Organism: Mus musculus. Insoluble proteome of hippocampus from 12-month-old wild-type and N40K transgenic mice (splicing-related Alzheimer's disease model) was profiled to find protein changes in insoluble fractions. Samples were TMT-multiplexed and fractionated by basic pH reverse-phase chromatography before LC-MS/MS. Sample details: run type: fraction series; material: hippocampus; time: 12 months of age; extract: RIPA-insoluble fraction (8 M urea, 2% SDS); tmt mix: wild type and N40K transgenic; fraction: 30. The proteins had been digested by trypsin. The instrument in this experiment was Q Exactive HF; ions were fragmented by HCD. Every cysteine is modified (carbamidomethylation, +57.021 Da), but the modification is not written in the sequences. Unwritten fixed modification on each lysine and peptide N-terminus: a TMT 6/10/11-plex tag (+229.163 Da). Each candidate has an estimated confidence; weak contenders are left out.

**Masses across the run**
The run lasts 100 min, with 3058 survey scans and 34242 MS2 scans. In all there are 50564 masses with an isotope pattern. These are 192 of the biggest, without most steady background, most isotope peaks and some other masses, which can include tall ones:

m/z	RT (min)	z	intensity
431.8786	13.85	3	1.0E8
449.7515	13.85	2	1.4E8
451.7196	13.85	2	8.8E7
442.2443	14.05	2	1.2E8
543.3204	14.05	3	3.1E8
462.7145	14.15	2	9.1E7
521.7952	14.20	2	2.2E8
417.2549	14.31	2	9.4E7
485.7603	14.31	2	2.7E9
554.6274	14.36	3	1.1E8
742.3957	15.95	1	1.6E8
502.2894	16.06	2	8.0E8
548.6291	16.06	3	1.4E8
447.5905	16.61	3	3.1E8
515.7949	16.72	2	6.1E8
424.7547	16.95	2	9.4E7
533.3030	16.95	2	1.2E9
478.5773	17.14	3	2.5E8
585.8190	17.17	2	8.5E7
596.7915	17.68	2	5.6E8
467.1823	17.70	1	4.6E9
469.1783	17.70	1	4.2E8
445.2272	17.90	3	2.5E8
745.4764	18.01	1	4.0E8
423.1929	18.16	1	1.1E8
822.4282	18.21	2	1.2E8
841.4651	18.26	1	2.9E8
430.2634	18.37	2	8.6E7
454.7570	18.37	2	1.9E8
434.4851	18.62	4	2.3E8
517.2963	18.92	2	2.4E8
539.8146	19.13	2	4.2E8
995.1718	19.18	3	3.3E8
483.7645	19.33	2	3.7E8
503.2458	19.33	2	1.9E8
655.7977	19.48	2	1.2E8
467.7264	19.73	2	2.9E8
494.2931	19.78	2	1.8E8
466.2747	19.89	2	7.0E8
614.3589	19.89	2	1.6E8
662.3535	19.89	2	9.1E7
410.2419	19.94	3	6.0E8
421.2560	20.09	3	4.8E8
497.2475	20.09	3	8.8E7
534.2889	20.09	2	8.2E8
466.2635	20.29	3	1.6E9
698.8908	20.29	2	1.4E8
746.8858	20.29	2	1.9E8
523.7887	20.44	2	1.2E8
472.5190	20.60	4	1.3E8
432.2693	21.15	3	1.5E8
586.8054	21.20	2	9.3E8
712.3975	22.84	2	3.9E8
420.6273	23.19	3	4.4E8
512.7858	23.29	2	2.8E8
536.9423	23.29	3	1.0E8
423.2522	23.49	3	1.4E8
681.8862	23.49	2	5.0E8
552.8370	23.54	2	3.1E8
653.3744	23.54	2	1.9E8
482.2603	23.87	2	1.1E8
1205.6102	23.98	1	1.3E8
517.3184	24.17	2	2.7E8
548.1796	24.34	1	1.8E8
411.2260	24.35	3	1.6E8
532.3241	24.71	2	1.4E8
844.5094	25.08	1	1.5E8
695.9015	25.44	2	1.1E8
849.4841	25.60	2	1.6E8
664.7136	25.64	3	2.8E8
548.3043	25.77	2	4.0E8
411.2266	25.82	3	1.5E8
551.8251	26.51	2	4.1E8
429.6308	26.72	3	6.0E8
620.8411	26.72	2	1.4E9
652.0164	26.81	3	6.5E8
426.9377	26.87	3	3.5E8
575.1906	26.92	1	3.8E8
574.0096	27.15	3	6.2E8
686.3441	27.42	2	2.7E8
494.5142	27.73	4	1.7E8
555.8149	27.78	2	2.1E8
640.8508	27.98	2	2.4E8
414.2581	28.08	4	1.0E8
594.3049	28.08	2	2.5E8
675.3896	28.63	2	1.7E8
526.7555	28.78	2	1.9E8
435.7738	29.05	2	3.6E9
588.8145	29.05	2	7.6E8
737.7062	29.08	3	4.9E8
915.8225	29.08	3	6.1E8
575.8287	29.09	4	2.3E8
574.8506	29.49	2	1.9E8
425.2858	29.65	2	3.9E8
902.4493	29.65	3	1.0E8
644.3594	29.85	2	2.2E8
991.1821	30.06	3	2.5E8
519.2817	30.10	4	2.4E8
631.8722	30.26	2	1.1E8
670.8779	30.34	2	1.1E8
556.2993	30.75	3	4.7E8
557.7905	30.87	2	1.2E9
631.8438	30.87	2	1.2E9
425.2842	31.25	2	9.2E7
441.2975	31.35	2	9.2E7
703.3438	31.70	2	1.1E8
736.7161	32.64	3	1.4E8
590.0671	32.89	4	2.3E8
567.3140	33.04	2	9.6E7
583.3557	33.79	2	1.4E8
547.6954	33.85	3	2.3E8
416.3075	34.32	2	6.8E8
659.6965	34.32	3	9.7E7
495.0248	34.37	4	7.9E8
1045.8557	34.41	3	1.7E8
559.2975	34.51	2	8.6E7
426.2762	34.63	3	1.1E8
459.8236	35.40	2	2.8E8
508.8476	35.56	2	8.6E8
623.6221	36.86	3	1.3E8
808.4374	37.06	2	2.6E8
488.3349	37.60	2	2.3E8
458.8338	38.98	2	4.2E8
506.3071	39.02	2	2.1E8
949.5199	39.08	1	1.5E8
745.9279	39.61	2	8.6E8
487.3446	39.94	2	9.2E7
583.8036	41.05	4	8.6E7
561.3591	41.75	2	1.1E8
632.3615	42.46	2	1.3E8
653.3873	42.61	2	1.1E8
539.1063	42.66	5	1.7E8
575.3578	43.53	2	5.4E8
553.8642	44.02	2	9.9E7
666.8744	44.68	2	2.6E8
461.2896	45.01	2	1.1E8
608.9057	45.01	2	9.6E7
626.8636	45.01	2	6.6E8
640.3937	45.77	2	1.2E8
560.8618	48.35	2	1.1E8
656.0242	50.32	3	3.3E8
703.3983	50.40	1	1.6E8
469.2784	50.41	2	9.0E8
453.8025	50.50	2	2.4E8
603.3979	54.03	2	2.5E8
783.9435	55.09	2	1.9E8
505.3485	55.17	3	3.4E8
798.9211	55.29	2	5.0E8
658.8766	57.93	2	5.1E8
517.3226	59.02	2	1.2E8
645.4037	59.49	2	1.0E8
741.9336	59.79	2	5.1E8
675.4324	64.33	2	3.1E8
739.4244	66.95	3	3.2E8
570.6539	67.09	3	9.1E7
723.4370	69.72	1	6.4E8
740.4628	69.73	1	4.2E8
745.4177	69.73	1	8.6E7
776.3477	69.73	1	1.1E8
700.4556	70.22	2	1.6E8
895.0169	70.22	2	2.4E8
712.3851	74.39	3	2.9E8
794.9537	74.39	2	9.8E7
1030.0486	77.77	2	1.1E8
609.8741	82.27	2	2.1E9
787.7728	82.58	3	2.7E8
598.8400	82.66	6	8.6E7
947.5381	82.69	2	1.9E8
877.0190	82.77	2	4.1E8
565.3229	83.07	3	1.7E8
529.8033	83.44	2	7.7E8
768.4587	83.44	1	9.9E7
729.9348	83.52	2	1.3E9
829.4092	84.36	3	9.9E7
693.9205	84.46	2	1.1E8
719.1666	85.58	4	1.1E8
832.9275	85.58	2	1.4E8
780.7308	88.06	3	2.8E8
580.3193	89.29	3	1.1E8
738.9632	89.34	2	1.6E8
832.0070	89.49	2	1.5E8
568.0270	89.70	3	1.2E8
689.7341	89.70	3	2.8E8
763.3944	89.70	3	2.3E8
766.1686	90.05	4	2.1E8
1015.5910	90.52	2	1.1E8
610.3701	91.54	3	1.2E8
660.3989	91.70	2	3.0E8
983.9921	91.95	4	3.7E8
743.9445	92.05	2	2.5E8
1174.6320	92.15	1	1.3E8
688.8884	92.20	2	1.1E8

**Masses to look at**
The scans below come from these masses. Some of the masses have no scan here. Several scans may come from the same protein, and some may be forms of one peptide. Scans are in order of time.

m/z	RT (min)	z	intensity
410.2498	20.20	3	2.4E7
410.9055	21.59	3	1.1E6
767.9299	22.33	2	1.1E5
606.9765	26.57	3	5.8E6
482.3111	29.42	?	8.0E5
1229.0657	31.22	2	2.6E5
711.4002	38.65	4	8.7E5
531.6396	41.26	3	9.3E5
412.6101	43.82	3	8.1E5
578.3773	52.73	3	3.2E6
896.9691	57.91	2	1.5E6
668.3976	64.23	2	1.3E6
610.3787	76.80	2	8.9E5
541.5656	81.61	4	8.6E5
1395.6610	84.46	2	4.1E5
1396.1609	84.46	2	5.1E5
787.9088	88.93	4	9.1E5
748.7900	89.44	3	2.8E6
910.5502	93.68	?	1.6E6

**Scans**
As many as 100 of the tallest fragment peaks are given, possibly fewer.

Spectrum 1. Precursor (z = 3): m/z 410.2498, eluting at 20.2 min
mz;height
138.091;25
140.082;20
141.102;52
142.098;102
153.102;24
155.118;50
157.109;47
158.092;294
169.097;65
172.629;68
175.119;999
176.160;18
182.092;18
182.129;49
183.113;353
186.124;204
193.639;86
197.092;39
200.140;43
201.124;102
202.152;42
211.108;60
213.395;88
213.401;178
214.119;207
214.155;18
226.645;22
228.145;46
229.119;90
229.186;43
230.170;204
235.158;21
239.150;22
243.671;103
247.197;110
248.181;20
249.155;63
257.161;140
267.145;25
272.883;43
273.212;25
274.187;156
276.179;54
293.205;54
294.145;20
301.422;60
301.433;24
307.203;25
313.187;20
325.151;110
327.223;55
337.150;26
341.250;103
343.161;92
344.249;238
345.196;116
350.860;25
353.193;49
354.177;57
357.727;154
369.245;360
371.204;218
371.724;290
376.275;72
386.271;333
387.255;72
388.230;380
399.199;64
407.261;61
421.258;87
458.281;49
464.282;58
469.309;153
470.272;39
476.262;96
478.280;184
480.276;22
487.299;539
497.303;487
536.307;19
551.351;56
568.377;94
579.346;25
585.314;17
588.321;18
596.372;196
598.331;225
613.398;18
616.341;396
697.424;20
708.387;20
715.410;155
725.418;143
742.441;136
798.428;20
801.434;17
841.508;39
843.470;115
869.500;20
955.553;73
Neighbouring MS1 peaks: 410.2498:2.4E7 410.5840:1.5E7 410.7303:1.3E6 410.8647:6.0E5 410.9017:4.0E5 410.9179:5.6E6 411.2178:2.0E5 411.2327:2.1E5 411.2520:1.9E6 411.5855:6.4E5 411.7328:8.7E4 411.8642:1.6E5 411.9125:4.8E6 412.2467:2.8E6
Annotated peaks:
| m/z | ion |
|---|---|
| 175.119 | y1 +R |
| 274.187 | y2 +V |
| 388.230 | y3 +N |
| 487.299 | y4 +V |
| 616.341 | y5 +E |
| 715.410 | y6 +V |
| 843.470 | y7 +Q |
| 386.271 | b1 +R |
| 193.639 | b1^2 |
| 613.398 | b3 +QV |
| 307.203 | b3^2 |
| 742.441 | b4 +E |
| 371.724 | b4^2 |
| 841.508 | b5 +V |
| 421.258 | b5^2 |
| 955.553 | b6 +N |
| 478.280 | b6^2 |
| 157.109 | y1-H2O |
| 158.092 | y1-NH3 |
| 257.161 | y2-NH3 |
| 371.204 | y3-NH3 |
| 470.272 | y4-NH3 |
| 598.331 | y5-H2O |
| 497.303 | b2-NH3 |
| 249.155 | b2-NH3^2 |
| 596.372 | b3-NH3 |
| 725.418 | b4-NH3 |
| 186.124 | VN-CO internal |
| 201.124 | VE-CO internal |
| 211.108 | VE-H2O internal |
| 214.119 | VN internal |
| 229.119 | VE internal |
| 313.187 | VNV internal |
| 325.151 | EVN-H2O internal |
| 343.161 | EVN internal |
| 230.170 | intact tag |
Match: RQVEVNVR, probability 0.99
Source protein: Hepatocyte growth factor-regulated tyrosine kinase substrate (Hgs, Q99LI8)

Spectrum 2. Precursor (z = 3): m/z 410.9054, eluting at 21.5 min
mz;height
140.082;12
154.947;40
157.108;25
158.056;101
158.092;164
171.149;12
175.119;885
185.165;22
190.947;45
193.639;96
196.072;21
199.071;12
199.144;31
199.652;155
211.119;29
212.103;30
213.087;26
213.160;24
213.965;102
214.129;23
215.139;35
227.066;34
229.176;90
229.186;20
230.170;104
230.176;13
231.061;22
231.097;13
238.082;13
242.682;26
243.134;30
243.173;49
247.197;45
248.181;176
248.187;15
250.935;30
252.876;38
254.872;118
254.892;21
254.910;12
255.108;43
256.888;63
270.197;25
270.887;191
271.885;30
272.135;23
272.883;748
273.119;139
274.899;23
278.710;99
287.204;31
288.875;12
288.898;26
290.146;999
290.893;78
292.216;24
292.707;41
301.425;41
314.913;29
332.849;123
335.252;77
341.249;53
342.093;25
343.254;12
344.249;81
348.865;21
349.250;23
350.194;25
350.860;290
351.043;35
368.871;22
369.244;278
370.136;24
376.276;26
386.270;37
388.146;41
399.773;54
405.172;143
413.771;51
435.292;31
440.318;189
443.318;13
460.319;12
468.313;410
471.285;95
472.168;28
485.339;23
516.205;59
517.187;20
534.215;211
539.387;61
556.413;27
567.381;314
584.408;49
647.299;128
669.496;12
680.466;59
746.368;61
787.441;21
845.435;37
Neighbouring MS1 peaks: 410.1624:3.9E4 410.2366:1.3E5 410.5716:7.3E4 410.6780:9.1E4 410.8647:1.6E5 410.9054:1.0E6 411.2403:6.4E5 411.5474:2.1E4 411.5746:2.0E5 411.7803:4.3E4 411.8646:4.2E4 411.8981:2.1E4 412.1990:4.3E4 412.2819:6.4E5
Annotated peaks:
| m/z | ion |
|---|---|
| 175.119 | y1 +R |
| 290.146 | y2 +D |
| 405.172 | y3 +D |
| 534.215 | y4 +E |
| 647.299 | y5 +I |
| 746.368 | y6 +V |
| 845.435 | y7 +V |
| 386.270 | b1 +R |
| 193.639 | b1^2 |
| 485.339 | b2 +V |
| 243.173 | b2^2 |
| 584.408 | b3 +V |
| 292.707 | b3^2 |
| 349.250 | b4^2 +I |
| 413.771 | b5^2 +E |
| 471.285 | b6^2 +D |
| 157.108 | y1-H2O |
| 158.092 | y1-NH3 |
| 272.135 | y2-H2O |
| 273.119 | y2-NH3 |
| 388.146 | y3-NH3 |
| 516.205 | y4-H2O |
| 517.187 | y4-NH3 |
| 468.313 | b2-NH3 |
| 567.381 | b3-NH3 |
| 680.466 | b4-NH3 |
| 556.413 | a3 |
| 171.149 | VV-CO internal |
| 185.165 | VI-CO internal |
| 199.144 | VV internal |
| 213.160 | VI internal |
| 215.139 | IE-CO internal |
| 231.061 | DD internal |
| 243.134 | IE internal |
| 230.170 | intact tag |
Match: RVVIEDDR, probability 0.99
Source protein: Calcium/calmodulin-dependent protein kinase II inhibitor 1 (Camk2n1, Q6QWF9) (or a close relative)

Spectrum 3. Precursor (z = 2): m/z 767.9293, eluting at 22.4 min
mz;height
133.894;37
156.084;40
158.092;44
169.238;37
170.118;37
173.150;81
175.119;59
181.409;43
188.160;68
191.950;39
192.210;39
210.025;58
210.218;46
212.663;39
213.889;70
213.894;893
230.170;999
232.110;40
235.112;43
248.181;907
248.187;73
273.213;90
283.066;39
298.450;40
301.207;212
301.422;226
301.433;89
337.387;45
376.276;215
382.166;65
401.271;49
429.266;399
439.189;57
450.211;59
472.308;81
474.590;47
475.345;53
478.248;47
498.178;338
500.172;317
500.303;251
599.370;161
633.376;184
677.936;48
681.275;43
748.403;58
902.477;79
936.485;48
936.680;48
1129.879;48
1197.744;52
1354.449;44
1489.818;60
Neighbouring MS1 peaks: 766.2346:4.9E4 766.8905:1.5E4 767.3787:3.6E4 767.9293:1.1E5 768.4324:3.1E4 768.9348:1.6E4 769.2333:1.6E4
Annotated peaks:
| m/z | ion |
|---|---|
| 376.276 | y1 +K |
| 633.376 | y3 +QE |
| 748.403 | y4 +D |
| 936.485 | y6 +TS |
| 301.207 | b1 +A |
| 429.266 | b2 +Q |
| 500.303 | b3 +A |
| 599.370 | b4 +V |
| 902.477 | b7 +TSD |
| 273.213 | a1 |
| 401.271 | a2 |
| 472.308 | a3 |
| 230.170 | intact tag |
Match: AQAVTSDQEK, probability 0.99
Source protein: Protein RIC-3 (Ric3, Q8BPM6)

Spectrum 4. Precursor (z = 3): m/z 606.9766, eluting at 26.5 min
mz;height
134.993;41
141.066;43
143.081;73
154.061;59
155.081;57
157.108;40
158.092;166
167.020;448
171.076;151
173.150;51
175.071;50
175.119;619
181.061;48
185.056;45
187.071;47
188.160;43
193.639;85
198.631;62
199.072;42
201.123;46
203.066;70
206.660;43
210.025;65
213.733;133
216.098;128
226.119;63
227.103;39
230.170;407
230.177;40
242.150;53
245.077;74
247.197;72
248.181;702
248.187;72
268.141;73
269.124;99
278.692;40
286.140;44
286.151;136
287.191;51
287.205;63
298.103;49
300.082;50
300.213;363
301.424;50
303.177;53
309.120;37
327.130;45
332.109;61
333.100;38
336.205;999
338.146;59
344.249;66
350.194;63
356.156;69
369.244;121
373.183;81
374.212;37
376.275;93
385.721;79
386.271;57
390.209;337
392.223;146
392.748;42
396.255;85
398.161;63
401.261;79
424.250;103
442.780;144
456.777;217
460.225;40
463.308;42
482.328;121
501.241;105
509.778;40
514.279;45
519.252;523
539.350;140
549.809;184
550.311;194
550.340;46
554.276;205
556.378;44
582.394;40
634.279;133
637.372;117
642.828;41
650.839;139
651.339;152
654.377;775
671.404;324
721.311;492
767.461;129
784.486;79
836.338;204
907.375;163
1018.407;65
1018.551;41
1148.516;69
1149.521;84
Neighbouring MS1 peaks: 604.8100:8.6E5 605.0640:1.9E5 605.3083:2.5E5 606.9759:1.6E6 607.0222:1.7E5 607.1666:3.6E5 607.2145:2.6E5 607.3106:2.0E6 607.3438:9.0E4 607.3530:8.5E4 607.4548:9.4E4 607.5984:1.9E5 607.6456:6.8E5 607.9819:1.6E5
Annotated peaks:
| m/z | ion |
|---|---|
| 175.119 | y1 +R |
| 303.177 | y2 +Q |
| 390.209 | y3 +S |
| 519.252 | y4 +E |
| 634.279 | y5 +D |
| 721.311 | y6 +S |
| 836.338 | y7 +D |
| 907.375 | y8 +A |
| 1148.516 | y10 +LQ |
| 386.271 | b1 +R |
| 193.639 | b1^2 |
| 556.378 | b3 +LG |
| 278.692 | b3^2 |
| 671.404 | b4 +D |
| 336.205 | b4^2 |
| 784.486 | b5 +L |
| 392.748 | b5^2 |
| 456.777 | b6^2 +Q |
| 549.809 | b8^2 +AD |
| 650.839 | b10^2 +SD |
| 157.108 | y1-H2O |
| 158.092 | y1-NH3 |
| 286.151 | y2-NH3 |
| 373.183 | y3-NH3 |
| 501.241 | y4-H2O |
| 1018.407 | y9-NH3 |
| 482.328 | b2-NH3 |
| 539.350 | b3-NH3 |
| 654.377 | b4-NH3 |
| 767.461 | b5-NH3 |
| 175.071 | DS-CO internal |
| 185.056 | DS-H2O internal |
| 187.071 | AD internal |
| 203.066 | DS internal |
| 216.098 | SQ internal |
| 242.150 | LQ internal |
| 245.077 | DE internal |
| 286.140 | LGD internal |
| 332.109 | SDE internal |
| 230.170 | intact tag |
| 550.311 | b8^2 iso1 |
| 651.339 | b10^2 iso1 |
| 1149.521 | y10 iso1 |
Match: RLGDLQADSDESQR, probability 0.99
Source protein: Unconventional myosin-XVIIIa (Myo18a, Q9JMH9)

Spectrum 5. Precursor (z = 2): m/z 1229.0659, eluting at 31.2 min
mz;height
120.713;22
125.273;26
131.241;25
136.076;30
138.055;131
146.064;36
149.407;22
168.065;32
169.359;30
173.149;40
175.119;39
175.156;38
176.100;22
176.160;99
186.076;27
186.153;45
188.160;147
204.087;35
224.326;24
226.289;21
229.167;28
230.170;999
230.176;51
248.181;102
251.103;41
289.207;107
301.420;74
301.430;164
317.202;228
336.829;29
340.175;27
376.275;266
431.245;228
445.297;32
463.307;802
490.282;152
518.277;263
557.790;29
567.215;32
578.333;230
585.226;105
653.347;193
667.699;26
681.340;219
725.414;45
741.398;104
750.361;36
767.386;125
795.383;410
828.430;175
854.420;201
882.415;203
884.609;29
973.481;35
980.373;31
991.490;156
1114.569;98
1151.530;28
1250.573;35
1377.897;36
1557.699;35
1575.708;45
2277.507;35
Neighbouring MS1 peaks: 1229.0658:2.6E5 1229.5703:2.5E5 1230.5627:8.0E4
Annotated peaks:
| m/z | ion |
|---|---|
| 376.275 | y1 +K |
| 463.307 | y2 +S |
| 578.333 | y3 +D |
| 741.398 | y4 +Y |
| 828.430 | y5 +S |
| 991.490 | y6 +Y |
| 1250.573 | y9 +GSD |
| 1575.708 | y14 |
| 317.202 | b1 +S |
| 431.245 | b2 +N |
| 518.277 | b3 +S |
| 681.340 | b4 +Y |
| 795.383 | b5 +N |
| 882.415 | b6 +S |
| 445.297 | y2-H2O |
| 973.481 | y6-H2O |
| 1557.699 | y14-H2O |
| 289.207 | a1 |
| 490.282 | a3 |
| 653.347 | a4 |
| 767.386 | a5 |
| 854.420 | a6 |
| 251.103 | SY internal |
| 136.076 | Imm-Y |
| 230.170 | intact tag |
Match: SNSYNSPGGGGGSDYSYDSK, probability 0.99
Source protein: Interleukin enhancer-binding factor 3 (Ilf3, Q9Z1X4)

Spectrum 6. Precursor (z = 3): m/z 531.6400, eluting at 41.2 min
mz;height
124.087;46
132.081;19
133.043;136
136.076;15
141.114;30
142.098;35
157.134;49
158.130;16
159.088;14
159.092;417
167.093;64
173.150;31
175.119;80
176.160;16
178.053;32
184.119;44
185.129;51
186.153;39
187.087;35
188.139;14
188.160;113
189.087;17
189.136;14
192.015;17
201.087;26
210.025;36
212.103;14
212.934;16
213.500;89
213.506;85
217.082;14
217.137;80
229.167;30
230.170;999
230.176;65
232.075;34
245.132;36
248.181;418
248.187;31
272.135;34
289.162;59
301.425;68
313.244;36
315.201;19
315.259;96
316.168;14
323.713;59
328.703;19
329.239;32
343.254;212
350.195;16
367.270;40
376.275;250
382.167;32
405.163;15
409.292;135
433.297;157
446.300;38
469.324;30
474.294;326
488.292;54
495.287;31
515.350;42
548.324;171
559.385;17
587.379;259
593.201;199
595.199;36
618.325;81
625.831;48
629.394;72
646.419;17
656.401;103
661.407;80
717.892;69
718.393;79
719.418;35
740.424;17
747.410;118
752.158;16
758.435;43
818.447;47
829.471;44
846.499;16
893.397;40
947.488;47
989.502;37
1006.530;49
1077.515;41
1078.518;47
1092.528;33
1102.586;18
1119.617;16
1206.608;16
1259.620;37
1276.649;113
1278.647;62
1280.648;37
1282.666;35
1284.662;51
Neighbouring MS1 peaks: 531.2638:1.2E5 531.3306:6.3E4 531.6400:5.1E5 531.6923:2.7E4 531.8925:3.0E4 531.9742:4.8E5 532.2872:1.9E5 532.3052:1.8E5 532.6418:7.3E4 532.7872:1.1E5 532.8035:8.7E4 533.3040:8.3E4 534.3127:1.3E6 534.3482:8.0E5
Annotated peaks:
| m/z | ion |
|---|---|
| 376.275 | y1 +K |
| 646.419 | y3 +NR |
| 323.713 | y3^2 |
| 846.499 | y5 +AE |
| 1006.530 | y6 +C |
| 1119.617 | y7 +L |
| 625.831 | y8^2 +M |
| 343.254 | b1 +L |
| 474.294 | b2 +M |
| 587.379 | b3 +L |
| 747.410 | b4 +C |
| 818.447 | b5 +A |
| 947.488 | b6 +E |
| 515.350 | y2-NH3 |
| 629.394 | y3-NH3 |
| 315.201 | y3-NH3^2 |
| 758.435 | y4-NH3 |
| 829.471 | y5-NH3 |
| 989.502 | y6-NH3 |
| 1102.586 | y7-NH3 |
| 315.259 | a1 |
| 446.300 | a2 |
| 559.385 | a3 |
| 719.418 | a4 |
| 405.163 | MLC internal |
| 133.043 | Imm-C(cam) |
| 230.170 | intact tag |
Match: LMLCAENRK, probability 0.99
Source protein: Diacylglycerol kinase eta (Dgkh, D3YXJ0)

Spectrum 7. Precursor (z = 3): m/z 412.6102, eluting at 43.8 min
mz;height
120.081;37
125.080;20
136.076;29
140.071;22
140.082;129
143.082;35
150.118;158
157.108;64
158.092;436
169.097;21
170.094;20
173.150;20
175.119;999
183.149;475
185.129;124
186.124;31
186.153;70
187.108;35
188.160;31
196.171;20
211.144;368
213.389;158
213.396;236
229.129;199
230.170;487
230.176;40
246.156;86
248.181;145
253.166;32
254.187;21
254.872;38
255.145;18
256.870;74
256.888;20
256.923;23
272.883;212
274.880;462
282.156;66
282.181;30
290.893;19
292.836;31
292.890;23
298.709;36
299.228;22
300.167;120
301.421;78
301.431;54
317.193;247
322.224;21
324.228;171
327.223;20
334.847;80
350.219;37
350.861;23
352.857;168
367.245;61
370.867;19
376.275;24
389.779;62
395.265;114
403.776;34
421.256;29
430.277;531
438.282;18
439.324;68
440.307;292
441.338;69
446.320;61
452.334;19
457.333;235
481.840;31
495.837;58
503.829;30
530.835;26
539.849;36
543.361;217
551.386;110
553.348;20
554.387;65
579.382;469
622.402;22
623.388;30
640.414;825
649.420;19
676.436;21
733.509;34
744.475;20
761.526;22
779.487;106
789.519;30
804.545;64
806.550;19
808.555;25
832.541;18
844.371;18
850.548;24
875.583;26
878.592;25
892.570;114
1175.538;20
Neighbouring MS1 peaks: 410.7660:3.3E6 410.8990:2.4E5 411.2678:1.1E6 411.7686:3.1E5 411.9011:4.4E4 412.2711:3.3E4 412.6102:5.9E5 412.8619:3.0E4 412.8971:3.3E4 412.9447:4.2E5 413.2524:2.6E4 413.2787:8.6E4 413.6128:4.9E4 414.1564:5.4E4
Annotated peaks:
| m/z | ion |
|---|---|
| 175.119 | y1 +R |
| 246.156 | y2 +A |
| 317.193 | y3 +A |
| 430.277 | y4 +L |
| 543.361 | y5 +I |
| 640.414 | y6 +P |
| 327.223 | b1 +P |
| 440.307 | b2 +L |
| 298.709 | b3^2 +R |
| 806.550 | b5 +PI |
| 403.776 | b5^2 |
| 495.837 | b7^2 +LA |
| 157.108 | y1-H2O |
| 158.092 | y1-NH3 |
| 229.129 | y2-NH3 |
| 300.167 | y3-NH3 |
| 623.388 | y6-NH3 |
| 779.487 | y7-NH3 |
| 892.570 | y8-NH3 |
| 579.382 | b3-NH3 |
| 676.436 | b4-NH3 |
| 789.519 | b5-NH3 |
| 395.265 | b5-NH3^2 |
| 299.228 | a1 |
| 143.082 | AA internal |
| 183.149 | PI-CO internal |
| 185.129 | LA internal |
| 211.144 | PI internal |
| 324.228 | PIL internal |
| 367.245 | LRP internal |
| 230.170 | intact tag |
Match: PLRPILAAR, probability 0.99
Source protein: Ras and Rab interactor 1 (Rin1, Q921Q7)

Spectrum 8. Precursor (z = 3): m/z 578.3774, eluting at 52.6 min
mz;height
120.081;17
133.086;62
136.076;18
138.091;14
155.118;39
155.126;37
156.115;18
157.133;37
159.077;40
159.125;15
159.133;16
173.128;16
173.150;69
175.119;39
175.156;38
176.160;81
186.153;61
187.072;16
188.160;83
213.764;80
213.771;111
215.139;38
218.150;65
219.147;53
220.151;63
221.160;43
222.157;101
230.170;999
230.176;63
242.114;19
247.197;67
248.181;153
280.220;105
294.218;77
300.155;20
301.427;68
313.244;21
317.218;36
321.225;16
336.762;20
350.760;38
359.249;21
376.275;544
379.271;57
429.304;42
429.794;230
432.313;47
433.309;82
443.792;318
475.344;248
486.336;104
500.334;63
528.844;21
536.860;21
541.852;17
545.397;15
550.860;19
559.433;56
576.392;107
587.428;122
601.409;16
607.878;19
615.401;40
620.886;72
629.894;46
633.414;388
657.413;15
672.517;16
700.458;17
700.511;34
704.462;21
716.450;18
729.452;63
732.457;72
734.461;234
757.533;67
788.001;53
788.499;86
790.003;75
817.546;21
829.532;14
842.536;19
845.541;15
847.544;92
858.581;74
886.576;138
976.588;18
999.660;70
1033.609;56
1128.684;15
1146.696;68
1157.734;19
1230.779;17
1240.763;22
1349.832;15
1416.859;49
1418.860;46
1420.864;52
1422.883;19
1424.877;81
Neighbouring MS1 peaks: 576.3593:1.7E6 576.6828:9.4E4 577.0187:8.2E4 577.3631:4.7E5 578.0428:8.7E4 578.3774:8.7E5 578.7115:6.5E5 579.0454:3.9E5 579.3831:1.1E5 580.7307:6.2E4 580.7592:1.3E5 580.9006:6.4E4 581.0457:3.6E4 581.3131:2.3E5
Annotated peaks:
| m/z | ion |
|---|---|
| 376.275 | y1 +K |
| 475.344 | y2 +V |
| 576.392 | y3 +T |
| 633.414 | y4 +G |
| 734.461 | y5 +T |
| 847.544 | y6 +L |
| 976.588 | y7 +E |
| 1033.609 | y8 +G |
| 1146.696 | y9 +L |
| 587.428 | b1 +K |
| 294.218 | b1^2 |
| 700.511 | b2 +L |
| 350.760 | b2^2 |
| 757.533 | b3 +G |
| 379.271 | b3^2 |
| 886.576 | b4 +E |
| 443.792 | b4^2 |
| 999.660 | b5 +L |
| 500.334 | b5^2 |
| 550.860 | b6^2 +T |
| 1157.734 | b7 +G |
| 629.894 | b8^2 +T |
| 359.249 | y1-NH3 |
| 615.401 | y4-H2O |
| 716.450 | y5-H2O |
| 829.532 | y6-H2O |
| 1128.684 | y9-H2O |
| 541.852 | b6-H2O^2 |
| 1240.763 | b8-H2O |
| 620.886 | b8-H2O^2 |
| 559.433 | a1 |
| 672.517 | a2 |
| 858.581 | a4 |
| 159.077 | TG internal |
| 187.072 | GE internal |
| 215.139 | LT internal |
| 300.155 | LGE internal |
| 230.170 | intact tag |
Match: KLGELTGTVK, probability 0.99
Source protein: Mitochondrial import inner membrane translocase subunit TIM44 (Timm44, O35857)

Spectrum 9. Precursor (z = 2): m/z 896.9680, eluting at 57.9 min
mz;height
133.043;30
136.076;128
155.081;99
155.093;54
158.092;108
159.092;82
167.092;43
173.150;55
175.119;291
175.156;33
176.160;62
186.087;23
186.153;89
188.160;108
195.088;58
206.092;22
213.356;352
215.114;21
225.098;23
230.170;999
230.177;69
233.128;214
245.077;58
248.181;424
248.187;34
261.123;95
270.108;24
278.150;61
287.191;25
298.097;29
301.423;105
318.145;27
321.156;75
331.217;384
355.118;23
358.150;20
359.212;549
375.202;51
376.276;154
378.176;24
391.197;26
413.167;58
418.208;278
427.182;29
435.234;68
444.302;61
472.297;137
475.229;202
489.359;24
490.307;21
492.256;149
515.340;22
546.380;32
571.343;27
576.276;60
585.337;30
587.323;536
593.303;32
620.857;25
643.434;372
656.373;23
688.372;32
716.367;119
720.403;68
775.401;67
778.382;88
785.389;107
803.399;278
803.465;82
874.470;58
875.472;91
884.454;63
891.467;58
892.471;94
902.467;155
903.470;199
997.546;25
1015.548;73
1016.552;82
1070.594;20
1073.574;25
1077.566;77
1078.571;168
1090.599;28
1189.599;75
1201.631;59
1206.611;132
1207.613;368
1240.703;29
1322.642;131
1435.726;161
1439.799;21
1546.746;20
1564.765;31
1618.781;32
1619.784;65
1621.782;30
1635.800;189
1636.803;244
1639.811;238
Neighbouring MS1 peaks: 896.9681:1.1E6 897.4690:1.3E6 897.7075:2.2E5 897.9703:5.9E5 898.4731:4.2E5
Annotated peaks:
| m/z | ion |
|---|---|
| 175.119 | y1 +R |
| 435.234 | y3 +PY |
| 492.256 | y4 +G |
| 593.303 | y5 +T |
| 778.382 | y7 +GQ |
| 891.467 | y8 +L |
| 1077.566 | y10 +SV |
| 1206.611 | y11 +E |
| 359.212 | b1 +E |
| 472.297 | b2 +L |
| 587.323 | b3 +D |
| 716.367 | b4 +E |
| 803.399 | b5 +S |
| 902.467 | b6 +V |
| 1015.548 | b7 +L |
| 158.092 | y1-NH3 |
| 321.156 | y2-NH3 |
| 418.208 | y3-NH3 |
| 475.229 | y4-NH3 |
| 576.276 | y5-NH3 |
| 785.389 | b5-H2O |
| 884.454 | b6-H2O |
| 997.546 | b7-H2O |
| 331.217 | a1 |
| 444.302 | a2 |
| 688.372 | a4 |
| 775.401 | a5 |
| 874.470 | a6 |
| 318.145 | GPY internal |
| 136.076 | Imm-Y |
| 230.170 | intact tag |
| 1016.552 | b7 iso1 |
Match: ELDESVLGQTGPYR, probability 0.99
Source protein: Mitochondrial import inner membrane translocase subunit TIM44 (Timm44, O35857)

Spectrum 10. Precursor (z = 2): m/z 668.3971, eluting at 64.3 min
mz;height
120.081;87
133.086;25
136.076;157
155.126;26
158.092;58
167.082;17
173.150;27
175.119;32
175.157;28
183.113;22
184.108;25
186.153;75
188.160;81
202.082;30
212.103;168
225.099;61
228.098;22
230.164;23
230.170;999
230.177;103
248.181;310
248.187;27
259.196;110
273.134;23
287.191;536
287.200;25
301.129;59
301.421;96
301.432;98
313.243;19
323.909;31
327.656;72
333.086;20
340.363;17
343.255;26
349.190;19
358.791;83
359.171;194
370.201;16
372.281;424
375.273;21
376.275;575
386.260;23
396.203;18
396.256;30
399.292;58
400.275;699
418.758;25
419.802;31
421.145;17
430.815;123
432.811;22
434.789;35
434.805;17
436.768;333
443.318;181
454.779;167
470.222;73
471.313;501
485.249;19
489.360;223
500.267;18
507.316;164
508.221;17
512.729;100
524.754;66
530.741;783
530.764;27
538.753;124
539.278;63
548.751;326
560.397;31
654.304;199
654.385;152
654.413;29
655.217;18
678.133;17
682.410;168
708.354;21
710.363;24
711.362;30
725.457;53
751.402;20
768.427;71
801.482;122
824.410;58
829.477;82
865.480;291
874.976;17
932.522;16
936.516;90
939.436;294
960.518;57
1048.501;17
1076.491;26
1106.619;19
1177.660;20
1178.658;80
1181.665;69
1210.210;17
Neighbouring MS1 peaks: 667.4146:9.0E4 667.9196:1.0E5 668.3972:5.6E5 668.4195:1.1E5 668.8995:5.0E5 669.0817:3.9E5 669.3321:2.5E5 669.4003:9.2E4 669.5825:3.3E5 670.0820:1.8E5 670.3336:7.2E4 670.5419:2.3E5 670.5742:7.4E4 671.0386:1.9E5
Annotated peaks:
| m/z | ion |
|---|---|
| 376.275 | y1 +K |
| 507.316 | y2 +M |
| 654.385 | y3 +F |
| 768.427 | y4 +N |
| 865.480 | y5 +P |
| 936.516 | y6 +A |
| 287.191 | b1 +G |
| 400.275 | b2 +L |
| 471.313 | b3 +A |
| 682.410 | b5 +PN |
| 829.477 | b6 +F |
| 960.518 | b7 +M |
| 751.402 | y4-NH3 |
| 259.196 | a1 |
| 372.281 | a2 |
| 443.318 | a3 |
| 654.413 | a5 |
| 801.482 | a6 |
| 932.522 | a7 |
| 359.171 | PNF internal |
| 120.081 | Imm-F |
| 230.170 | intact tag |
Match: GLAPNFMK, probability 0.60 or GIAPNFMK, probability 0.40
These differ only by I and L, which have the same mass.
Source protein: Isoform 4 of Mitochondrial adenyl nucleotide antiporter SLC25A25 (Slc25a25, A2ASZ8-4) (or a close relative)

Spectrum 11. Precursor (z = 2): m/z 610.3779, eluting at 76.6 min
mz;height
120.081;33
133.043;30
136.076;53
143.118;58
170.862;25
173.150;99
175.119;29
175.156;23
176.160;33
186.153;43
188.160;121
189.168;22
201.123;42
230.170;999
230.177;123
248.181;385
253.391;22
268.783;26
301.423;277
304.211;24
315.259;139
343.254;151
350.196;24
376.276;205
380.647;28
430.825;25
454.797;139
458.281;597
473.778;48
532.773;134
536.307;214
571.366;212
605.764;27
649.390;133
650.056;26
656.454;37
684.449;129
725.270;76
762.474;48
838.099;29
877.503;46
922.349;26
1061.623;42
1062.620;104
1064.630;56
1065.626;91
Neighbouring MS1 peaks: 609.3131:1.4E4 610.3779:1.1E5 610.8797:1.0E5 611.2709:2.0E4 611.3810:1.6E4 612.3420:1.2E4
Annotated peaks:
| m/z | ion |
|---|---|
| 376.276 | y1 +K |
| 649.390 | y4 +MAA |
| 762.474 | y5 +I |
| 877.503 | y6 +N(deam) |
| 343.254 | b1 +L |
| 458.281 | b2 +N(deam) |
| 571.366 | b3 +I |
| 315.259 | a1 |
| 230.170 | intact tag |
Match: LN(deam)IMAAK, probability 0.95
Source protein: Catenin alpha-1 (Ctnna1, P26231)

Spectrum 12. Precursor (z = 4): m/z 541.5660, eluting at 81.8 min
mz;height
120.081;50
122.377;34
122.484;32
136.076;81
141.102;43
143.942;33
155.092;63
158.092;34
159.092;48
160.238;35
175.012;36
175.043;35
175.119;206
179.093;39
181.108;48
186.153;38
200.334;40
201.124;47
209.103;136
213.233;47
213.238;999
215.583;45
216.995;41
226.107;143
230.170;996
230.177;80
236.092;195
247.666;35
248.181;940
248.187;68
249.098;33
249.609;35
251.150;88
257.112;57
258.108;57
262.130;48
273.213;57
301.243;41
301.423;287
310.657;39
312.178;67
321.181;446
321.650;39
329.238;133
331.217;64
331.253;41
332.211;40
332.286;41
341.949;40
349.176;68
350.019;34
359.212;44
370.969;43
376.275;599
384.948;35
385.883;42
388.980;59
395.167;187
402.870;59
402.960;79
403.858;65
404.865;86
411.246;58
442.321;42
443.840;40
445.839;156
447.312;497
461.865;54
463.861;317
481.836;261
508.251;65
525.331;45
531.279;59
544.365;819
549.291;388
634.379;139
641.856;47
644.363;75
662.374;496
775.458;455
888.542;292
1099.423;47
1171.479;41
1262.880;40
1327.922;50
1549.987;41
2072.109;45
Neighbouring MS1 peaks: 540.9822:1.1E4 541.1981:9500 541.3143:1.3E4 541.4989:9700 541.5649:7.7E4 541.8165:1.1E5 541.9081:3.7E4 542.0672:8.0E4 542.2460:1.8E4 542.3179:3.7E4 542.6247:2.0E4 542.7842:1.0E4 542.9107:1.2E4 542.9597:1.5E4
Annotated peaks:
| m/z | ion |
|---|---|
| 376.275 | y1 +K |
| 447.312 | y2 +A |
| 544.365 | y3 +P |
| 331.217 | b1 +T |
| 549.291 | b3 +MS |
| 662.374 | b4 +L |
| 775.458 | b5 +I |
| 888.542 | b6 +L |
| 641.856 | b10^2 |
| 531.279 | b3-H2O |
| 644.363 | b4-H2O |
| 634.379 | a4 |
| 258.108 | AAD internal |
| 395.167 | HAAD internal |
| 230.170 | intact tag |
Match: TMSLILHAADISHPAK, probability 0.99
Source protein: Dual specificity calcium/calmodulin-dependent 3',5'-cyclic nucleotide phosphodiesterase 1A (Pde1a, Q61481)

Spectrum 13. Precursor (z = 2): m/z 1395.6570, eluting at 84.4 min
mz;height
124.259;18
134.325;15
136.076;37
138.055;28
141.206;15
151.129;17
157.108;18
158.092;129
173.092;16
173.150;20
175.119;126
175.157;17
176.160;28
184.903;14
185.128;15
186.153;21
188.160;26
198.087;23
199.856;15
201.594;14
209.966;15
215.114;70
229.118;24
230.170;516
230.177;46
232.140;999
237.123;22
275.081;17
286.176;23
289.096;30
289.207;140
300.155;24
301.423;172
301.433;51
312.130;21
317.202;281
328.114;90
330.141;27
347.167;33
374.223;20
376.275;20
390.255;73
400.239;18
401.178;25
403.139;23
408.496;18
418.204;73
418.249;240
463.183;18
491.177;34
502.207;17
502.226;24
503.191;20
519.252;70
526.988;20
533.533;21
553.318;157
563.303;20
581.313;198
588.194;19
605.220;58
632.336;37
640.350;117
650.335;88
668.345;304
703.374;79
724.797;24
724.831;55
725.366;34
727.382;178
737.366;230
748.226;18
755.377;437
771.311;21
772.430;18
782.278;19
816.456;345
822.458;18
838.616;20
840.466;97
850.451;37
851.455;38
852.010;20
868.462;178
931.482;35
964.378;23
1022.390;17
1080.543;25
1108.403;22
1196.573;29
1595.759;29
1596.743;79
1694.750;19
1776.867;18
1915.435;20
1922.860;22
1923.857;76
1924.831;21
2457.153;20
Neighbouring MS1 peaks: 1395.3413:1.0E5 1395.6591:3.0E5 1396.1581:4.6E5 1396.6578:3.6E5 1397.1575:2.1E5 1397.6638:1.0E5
Annotated peaks:
| m/z | ion |
|---|---|
| 175.119 | y1 +R |
| 232.140 | y2 +G |
| 347.167 | y3 +D |
| 418.204 | y4 +A |
| 519.252 | y5 +T |
| 632.336 | y6 +L |
| 703.374 | y7 +A |
| 816.456 | y8 +L |
| 931.482 | y9 +D |
| 1595.759 | y14 |
| 1922.860 | y17 +PDD |
| 317.202 | b1 +S |
| 418.249 | b2 +T |
| 581.313 | b3 +Y |
| 668.345 | b4 +S |
| 755.377 | b5 +S |
| 868.462 | b6 +L |
| 1080.543 | b8 +PD |
| 157.108 | y1-H2O |
| 158.092 | y1-NH3 |
| 215.114 | y2-NH3 |
| 330.141 | y3-NH3 |
| 401.178 | y4-NH3 |
| 502.226 | y5-NH3 |
| 400.239 | b2-H2O |
| 563.303 | b3-H2O |
| 650.335 | b4-H2O |
| 737.366 | b5-H2O |
| 850.451 | b6-H2O |
| 289.207 | a1 |
| 390.255 | a2 |
| 553.318 | a3 |
| 640.350 | a4 |
| 727.382 | a5 |
| 840.466 | a6 |
| 173.092 | TA internal |
| 185.128 | LA internal |
| 229.118 | DL internal |
| 275.081 | NC internal |
| 286.176 | ALT internal |
| 289.096 | CQ internal |
| 300.155 | DLA internal |
| 328.114 | PDD internal |
| 403.139 | NCQ internal |
| 491.177 | PDDY internal |
| 502.207 | NCQV internal |
| 503.191 | CQVD internal |
| 605.220 | PDDYN internal |
| 136.076 | Imm-Y |
| 230.170 | intact tag |
| 851.455 | b6-H2O iso1 |
Match: STYSSLPDDYNCQVDLALTADGR, probability 0.99
Source protein: Large ribosomal subunit protein mL42 (Mrpl42, Q9CPV3)

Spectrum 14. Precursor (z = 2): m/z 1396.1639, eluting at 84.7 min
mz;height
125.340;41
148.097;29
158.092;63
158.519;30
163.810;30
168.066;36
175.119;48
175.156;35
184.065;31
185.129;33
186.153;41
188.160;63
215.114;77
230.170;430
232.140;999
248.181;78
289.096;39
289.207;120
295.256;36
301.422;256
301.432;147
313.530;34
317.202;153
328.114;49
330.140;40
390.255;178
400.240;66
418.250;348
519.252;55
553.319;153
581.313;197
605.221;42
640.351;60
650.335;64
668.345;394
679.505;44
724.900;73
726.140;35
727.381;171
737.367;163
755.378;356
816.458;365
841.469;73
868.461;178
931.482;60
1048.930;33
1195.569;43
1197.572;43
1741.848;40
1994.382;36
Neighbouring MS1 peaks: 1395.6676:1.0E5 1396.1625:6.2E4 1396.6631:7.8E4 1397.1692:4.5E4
Annotated peaks:
| m/z | ion |
|---|---|
| 175.119 | y1 +R |
| 232.140 | y2 +G |
| 519.252 | y5 +TAD |
| 816.458 | y8 +LAL |
| 931.482 | y9 +D |
| 317.202 | b1 +S |
| 418.250 | b2 +T |
| 581.313 | b3 +Y |
| 668.345 | b4 +S |
| 755.378 | b5 +S |
| 868.461 | b6 +L |
| 1195.569 | b9 +PDD |
| 158.092 | y1-NH3 |
| 215.114 | y2-NH3 |
| 330.140 | y3-NH3 |
| 400.240 | b2-H2O |
| 650.335 | b4-H2O |
| 737.367 | b5-H2O |
| 289.207 | a1 |
| 390.255 | a2 |
| 553.319 | a3 |
| 640.351 | a4 |
| 727.381 | a5 |
| 185.129 | LA internal |
| 289.096 | CQ internal |
| 328.114 | PDD internal |
| 605.221 | PDDYN internal |
| 230.170 | intact tag |
Match: STYSSLPDDYNCQVDLALTADGR selected as M+1, probability 0.98
Source protein: Large ribosomal subunit protein mL42 (Mrpl42, Q9CPV3)

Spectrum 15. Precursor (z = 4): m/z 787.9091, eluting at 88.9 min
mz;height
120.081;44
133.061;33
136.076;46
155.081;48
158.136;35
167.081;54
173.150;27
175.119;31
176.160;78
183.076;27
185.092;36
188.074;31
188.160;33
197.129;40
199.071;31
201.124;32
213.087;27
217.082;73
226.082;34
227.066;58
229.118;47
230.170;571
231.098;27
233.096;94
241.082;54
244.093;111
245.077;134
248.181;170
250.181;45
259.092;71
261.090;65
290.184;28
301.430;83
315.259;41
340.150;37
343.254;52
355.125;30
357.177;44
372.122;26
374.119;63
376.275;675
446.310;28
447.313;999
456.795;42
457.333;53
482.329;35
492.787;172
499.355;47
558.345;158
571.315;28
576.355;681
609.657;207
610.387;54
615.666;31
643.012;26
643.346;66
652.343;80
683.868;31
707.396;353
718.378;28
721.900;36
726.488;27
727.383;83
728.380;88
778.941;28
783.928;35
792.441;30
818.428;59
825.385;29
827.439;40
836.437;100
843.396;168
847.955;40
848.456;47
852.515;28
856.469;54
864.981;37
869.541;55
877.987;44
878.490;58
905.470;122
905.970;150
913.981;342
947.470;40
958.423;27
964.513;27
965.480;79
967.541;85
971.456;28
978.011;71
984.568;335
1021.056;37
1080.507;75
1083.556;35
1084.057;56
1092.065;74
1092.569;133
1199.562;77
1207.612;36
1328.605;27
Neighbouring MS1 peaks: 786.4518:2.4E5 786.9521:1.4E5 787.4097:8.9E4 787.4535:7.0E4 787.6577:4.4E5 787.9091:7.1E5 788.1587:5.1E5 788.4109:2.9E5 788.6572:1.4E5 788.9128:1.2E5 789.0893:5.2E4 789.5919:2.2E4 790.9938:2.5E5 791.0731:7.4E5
Annotated peaks:
| m/z | ion |
|---|---|
| 376.275 | y1 +K |
| 447.313 | y2 +A |
| 576.355 | y3 +E |
| 707.396 | y4 +M |
| 836.437 | y5 +E |
| 965.480 | y6 +E |
| 1080.507 | y7 +D |
| 343.254 | b1 +L |
| 499.355 | b2 +R |
| 250.181 | b2^2 |
| 869.541 | b5 +QLE |
| 984.568 | b6 +D |
| 492.787 | b6^2 |
| 792.441 | b11^2 |
| 856.469 | b12^2 +Q |
| 571.315 | b12^3 |
| 913.981 | b13^2 +D |
| 609.657 | b13^3 |
| 978.011 | b14^2 +Q |
| 652.343 | b14^3 |
| 1092.065 | b16^2 +LD |
| 728.380 | b16^3 |
| 558.345 | y3-H2O |
| 818.428 | y5-H2O |
| 947.470 | y6-H2O |
| 482.329 | b2-NH3 |
| 610.387 | b3-NH3 |
| 852.515 | b5-NH3 |
| 967.541 | b6-NH3 |
| 683.868 | b9-NH3^2 |
| 727.383 | b10-NH3^2 |
| 783.928 | b11-NH3^2 |
| 847.955 | b12-NH3^2 |
| 905.470 | b13-NH3^2 |
| 1083.556 | b16-NH3^2 |
| 315.259 | a1 |
| 201.124 | SL internal |
| 217.082 | ED-CO internal |
| 227.066 | ED-H2O internal |
| 229.118 | LD internal |
| 231.098 | EE-CO internal |
| 233.096 | EM-CO internal |
| 241.082 | EE-H2O internal |
| 244.093 | QD internal |
| 245.077 | ED internal |
| 259.092 | EE internal |
| 261.090 | EM internal |
| 357.177 | LQD internal |
| 374.119 | EDE internal |
| 230.170 | intact tag |
| 848.456 | b12-NH3^2 iso1 |
| 905.970 | b13-NH3^2 iso1 |
| 1084.057 | b16-NH3^2 iso1 |
| 1092.569 | b16^2 iso1 |
Match: LRQLEDERNSLQDQLDEEMEAK selected as M+1, probability 0.99
Source protein: Myosin-11 (Myh11, O08638)

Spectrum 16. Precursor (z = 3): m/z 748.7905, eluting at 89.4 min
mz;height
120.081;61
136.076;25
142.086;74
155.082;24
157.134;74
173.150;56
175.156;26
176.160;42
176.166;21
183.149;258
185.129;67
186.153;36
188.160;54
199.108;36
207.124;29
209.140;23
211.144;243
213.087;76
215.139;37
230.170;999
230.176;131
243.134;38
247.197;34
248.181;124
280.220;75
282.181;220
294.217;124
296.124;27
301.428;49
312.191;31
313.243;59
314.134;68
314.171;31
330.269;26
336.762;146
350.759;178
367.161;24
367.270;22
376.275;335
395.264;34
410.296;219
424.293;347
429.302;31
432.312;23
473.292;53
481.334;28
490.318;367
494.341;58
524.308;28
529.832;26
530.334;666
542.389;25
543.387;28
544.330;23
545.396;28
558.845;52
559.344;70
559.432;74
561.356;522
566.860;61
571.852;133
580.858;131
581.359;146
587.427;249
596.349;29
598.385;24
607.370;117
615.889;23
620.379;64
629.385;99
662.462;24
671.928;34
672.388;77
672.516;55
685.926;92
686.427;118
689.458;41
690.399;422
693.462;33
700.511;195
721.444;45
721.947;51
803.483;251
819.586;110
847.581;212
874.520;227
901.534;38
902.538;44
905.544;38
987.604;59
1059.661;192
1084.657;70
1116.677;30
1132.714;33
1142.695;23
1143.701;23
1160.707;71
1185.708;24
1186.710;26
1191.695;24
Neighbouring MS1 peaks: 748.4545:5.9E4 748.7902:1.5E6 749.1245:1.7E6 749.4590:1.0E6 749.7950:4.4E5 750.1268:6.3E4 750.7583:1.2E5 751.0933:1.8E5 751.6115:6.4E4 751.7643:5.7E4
Annotated peaks:
| m/z | ion |
|---|---|
| 376.275 | y1 +K |
| 490.318 | y2 +N |
| 561.356 | y3 +A |
| 690.399 | y4 +E |
| 803.483 | y5 +L |
| 874.520 | y6 +A |
| 987.604 | y7 +L |
| 1084.657 | y8 +P |
| 1185.708 | y9 +T |
| 587.427 | b1 +K |
| 294.217 | b1^2 |
| 700.511 | b2 +L |
| 350.759 | b2^2 |
| 847.581 | b3 +F |
| 424.293 | b3^2 |
| 1059.661 | b5 +PD |
| 530.334 | b5^2 |
| 1160.707 | b6 +T |
| 580.858 | b6^2 |
| 629.385 | b7^2 +P |
| 685.926 | b8^2 +L |
| 721.444 | b9^2 +A |
| 473.292 | y2-NH3 |
| 544.330 | y3-NH3 |
| 672.388 | y4-H2O |
| 1142.695 | b6-H2O |
| 571.852 | b6-H2O^2 |
| 620.379 | b7-H2O^2 |
| 559.432 | a1 |
| 672.516 | a2 |
| 819.586 | a3 |
| 1132.714 | a6 |
| 157.134 | LA-CO internal |
| 183.149 | PL-CO internal |
| 185.129 | LA internal |
| 199.108 | TP internal |
| 211.144 | PL internal |
| 213.087 | PD internal |
| 215.139 | LE-CO internal |
| 243.134 | LE internal |
| 282.181 | PLA internal |
| 296.124 | PDT-H2O internal |
| 312.191 | TPL internal |
| 314.134 | PDT internal |
| 314.171 | ALE internal |
| 395.264 | PLAL internal |
| 524.308 | PLALE internal |
| 120.081 | Imm-F |
| 230.170 | intact tag |
| 581.359 | b6^2 iso1 |
| 686.427 | b8^2 iso1 |
| 721.947 | b9^2 iso1 |
| 1143.701 | b6-H2O iso1 |
| 1186.710 | y9 iso1 |
Match: KLFPDTPLALEANK, probability 0.99
Source protein: Interleukin enhancer-binding factor 3 (Ilf3, Q9Z1X4)

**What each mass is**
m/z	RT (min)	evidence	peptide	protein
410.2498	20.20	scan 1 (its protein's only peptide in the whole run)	RQVEVNVR	Hgs (rests on one peptide)
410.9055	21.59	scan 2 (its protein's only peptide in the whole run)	RVVIEDDR	Camk2n1 (or a close relative) (rests on one peptide)
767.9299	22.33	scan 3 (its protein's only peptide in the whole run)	AQAVTSDQEK	Ric3 (rests on one peptide)
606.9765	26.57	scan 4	RLGDLQADSDESQR	Myo18a
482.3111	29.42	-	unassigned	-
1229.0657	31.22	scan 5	SNSYNSPGGGGGSDYSYDSK	Ilf3
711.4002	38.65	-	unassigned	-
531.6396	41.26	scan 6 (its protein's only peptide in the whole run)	LMLCAENRK	Dgkh (rests on one peptide)
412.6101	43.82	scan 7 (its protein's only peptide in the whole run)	PLRPILAAR	Rin1 (rests on one peptide)
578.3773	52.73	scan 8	KLGELTGTVK	Timm44
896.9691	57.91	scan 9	ELDESVLGQTGPYR	Timm44
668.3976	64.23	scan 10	GLAPNFMK (I or L uncertain)	Slc25a25 (or a close relative)
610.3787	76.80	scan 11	LN(deam)IMAAK	Ctnna1
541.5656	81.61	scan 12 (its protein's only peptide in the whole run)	TMSLILHAADISHPAK	Pde1a (rests on one peptide)
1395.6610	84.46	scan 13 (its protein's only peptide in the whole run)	STYSSLPDDYNCQVDLALTADGR	Mrpl42 (rests on one peptide)
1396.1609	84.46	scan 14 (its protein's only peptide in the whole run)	STYSSLPDDYNCQVDLALTADGR selected as M+1	Mrpl42 (rests on one peptide)
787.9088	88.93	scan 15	LRQLEDERNSLQDQLDEEMEAK selected as M+1	Myh11
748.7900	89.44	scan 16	KLFPDTPLALEANK	Ilf3
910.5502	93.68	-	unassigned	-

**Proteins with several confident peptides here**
- Scans 5 and 16: 2 peptides of Interleukin enhancer-binding factor 3 (Ilf3, Q9Z1X4). These scans cover residues 587-600 and 789-808 of its 898 residues.
- Scans 8 and 9: 2 peptides of Mitochondrial import inner membrane translocase subunit TIM44 (Timm44, O35857). These scans cover residues 121-130 and 189-202 of its 452 residues.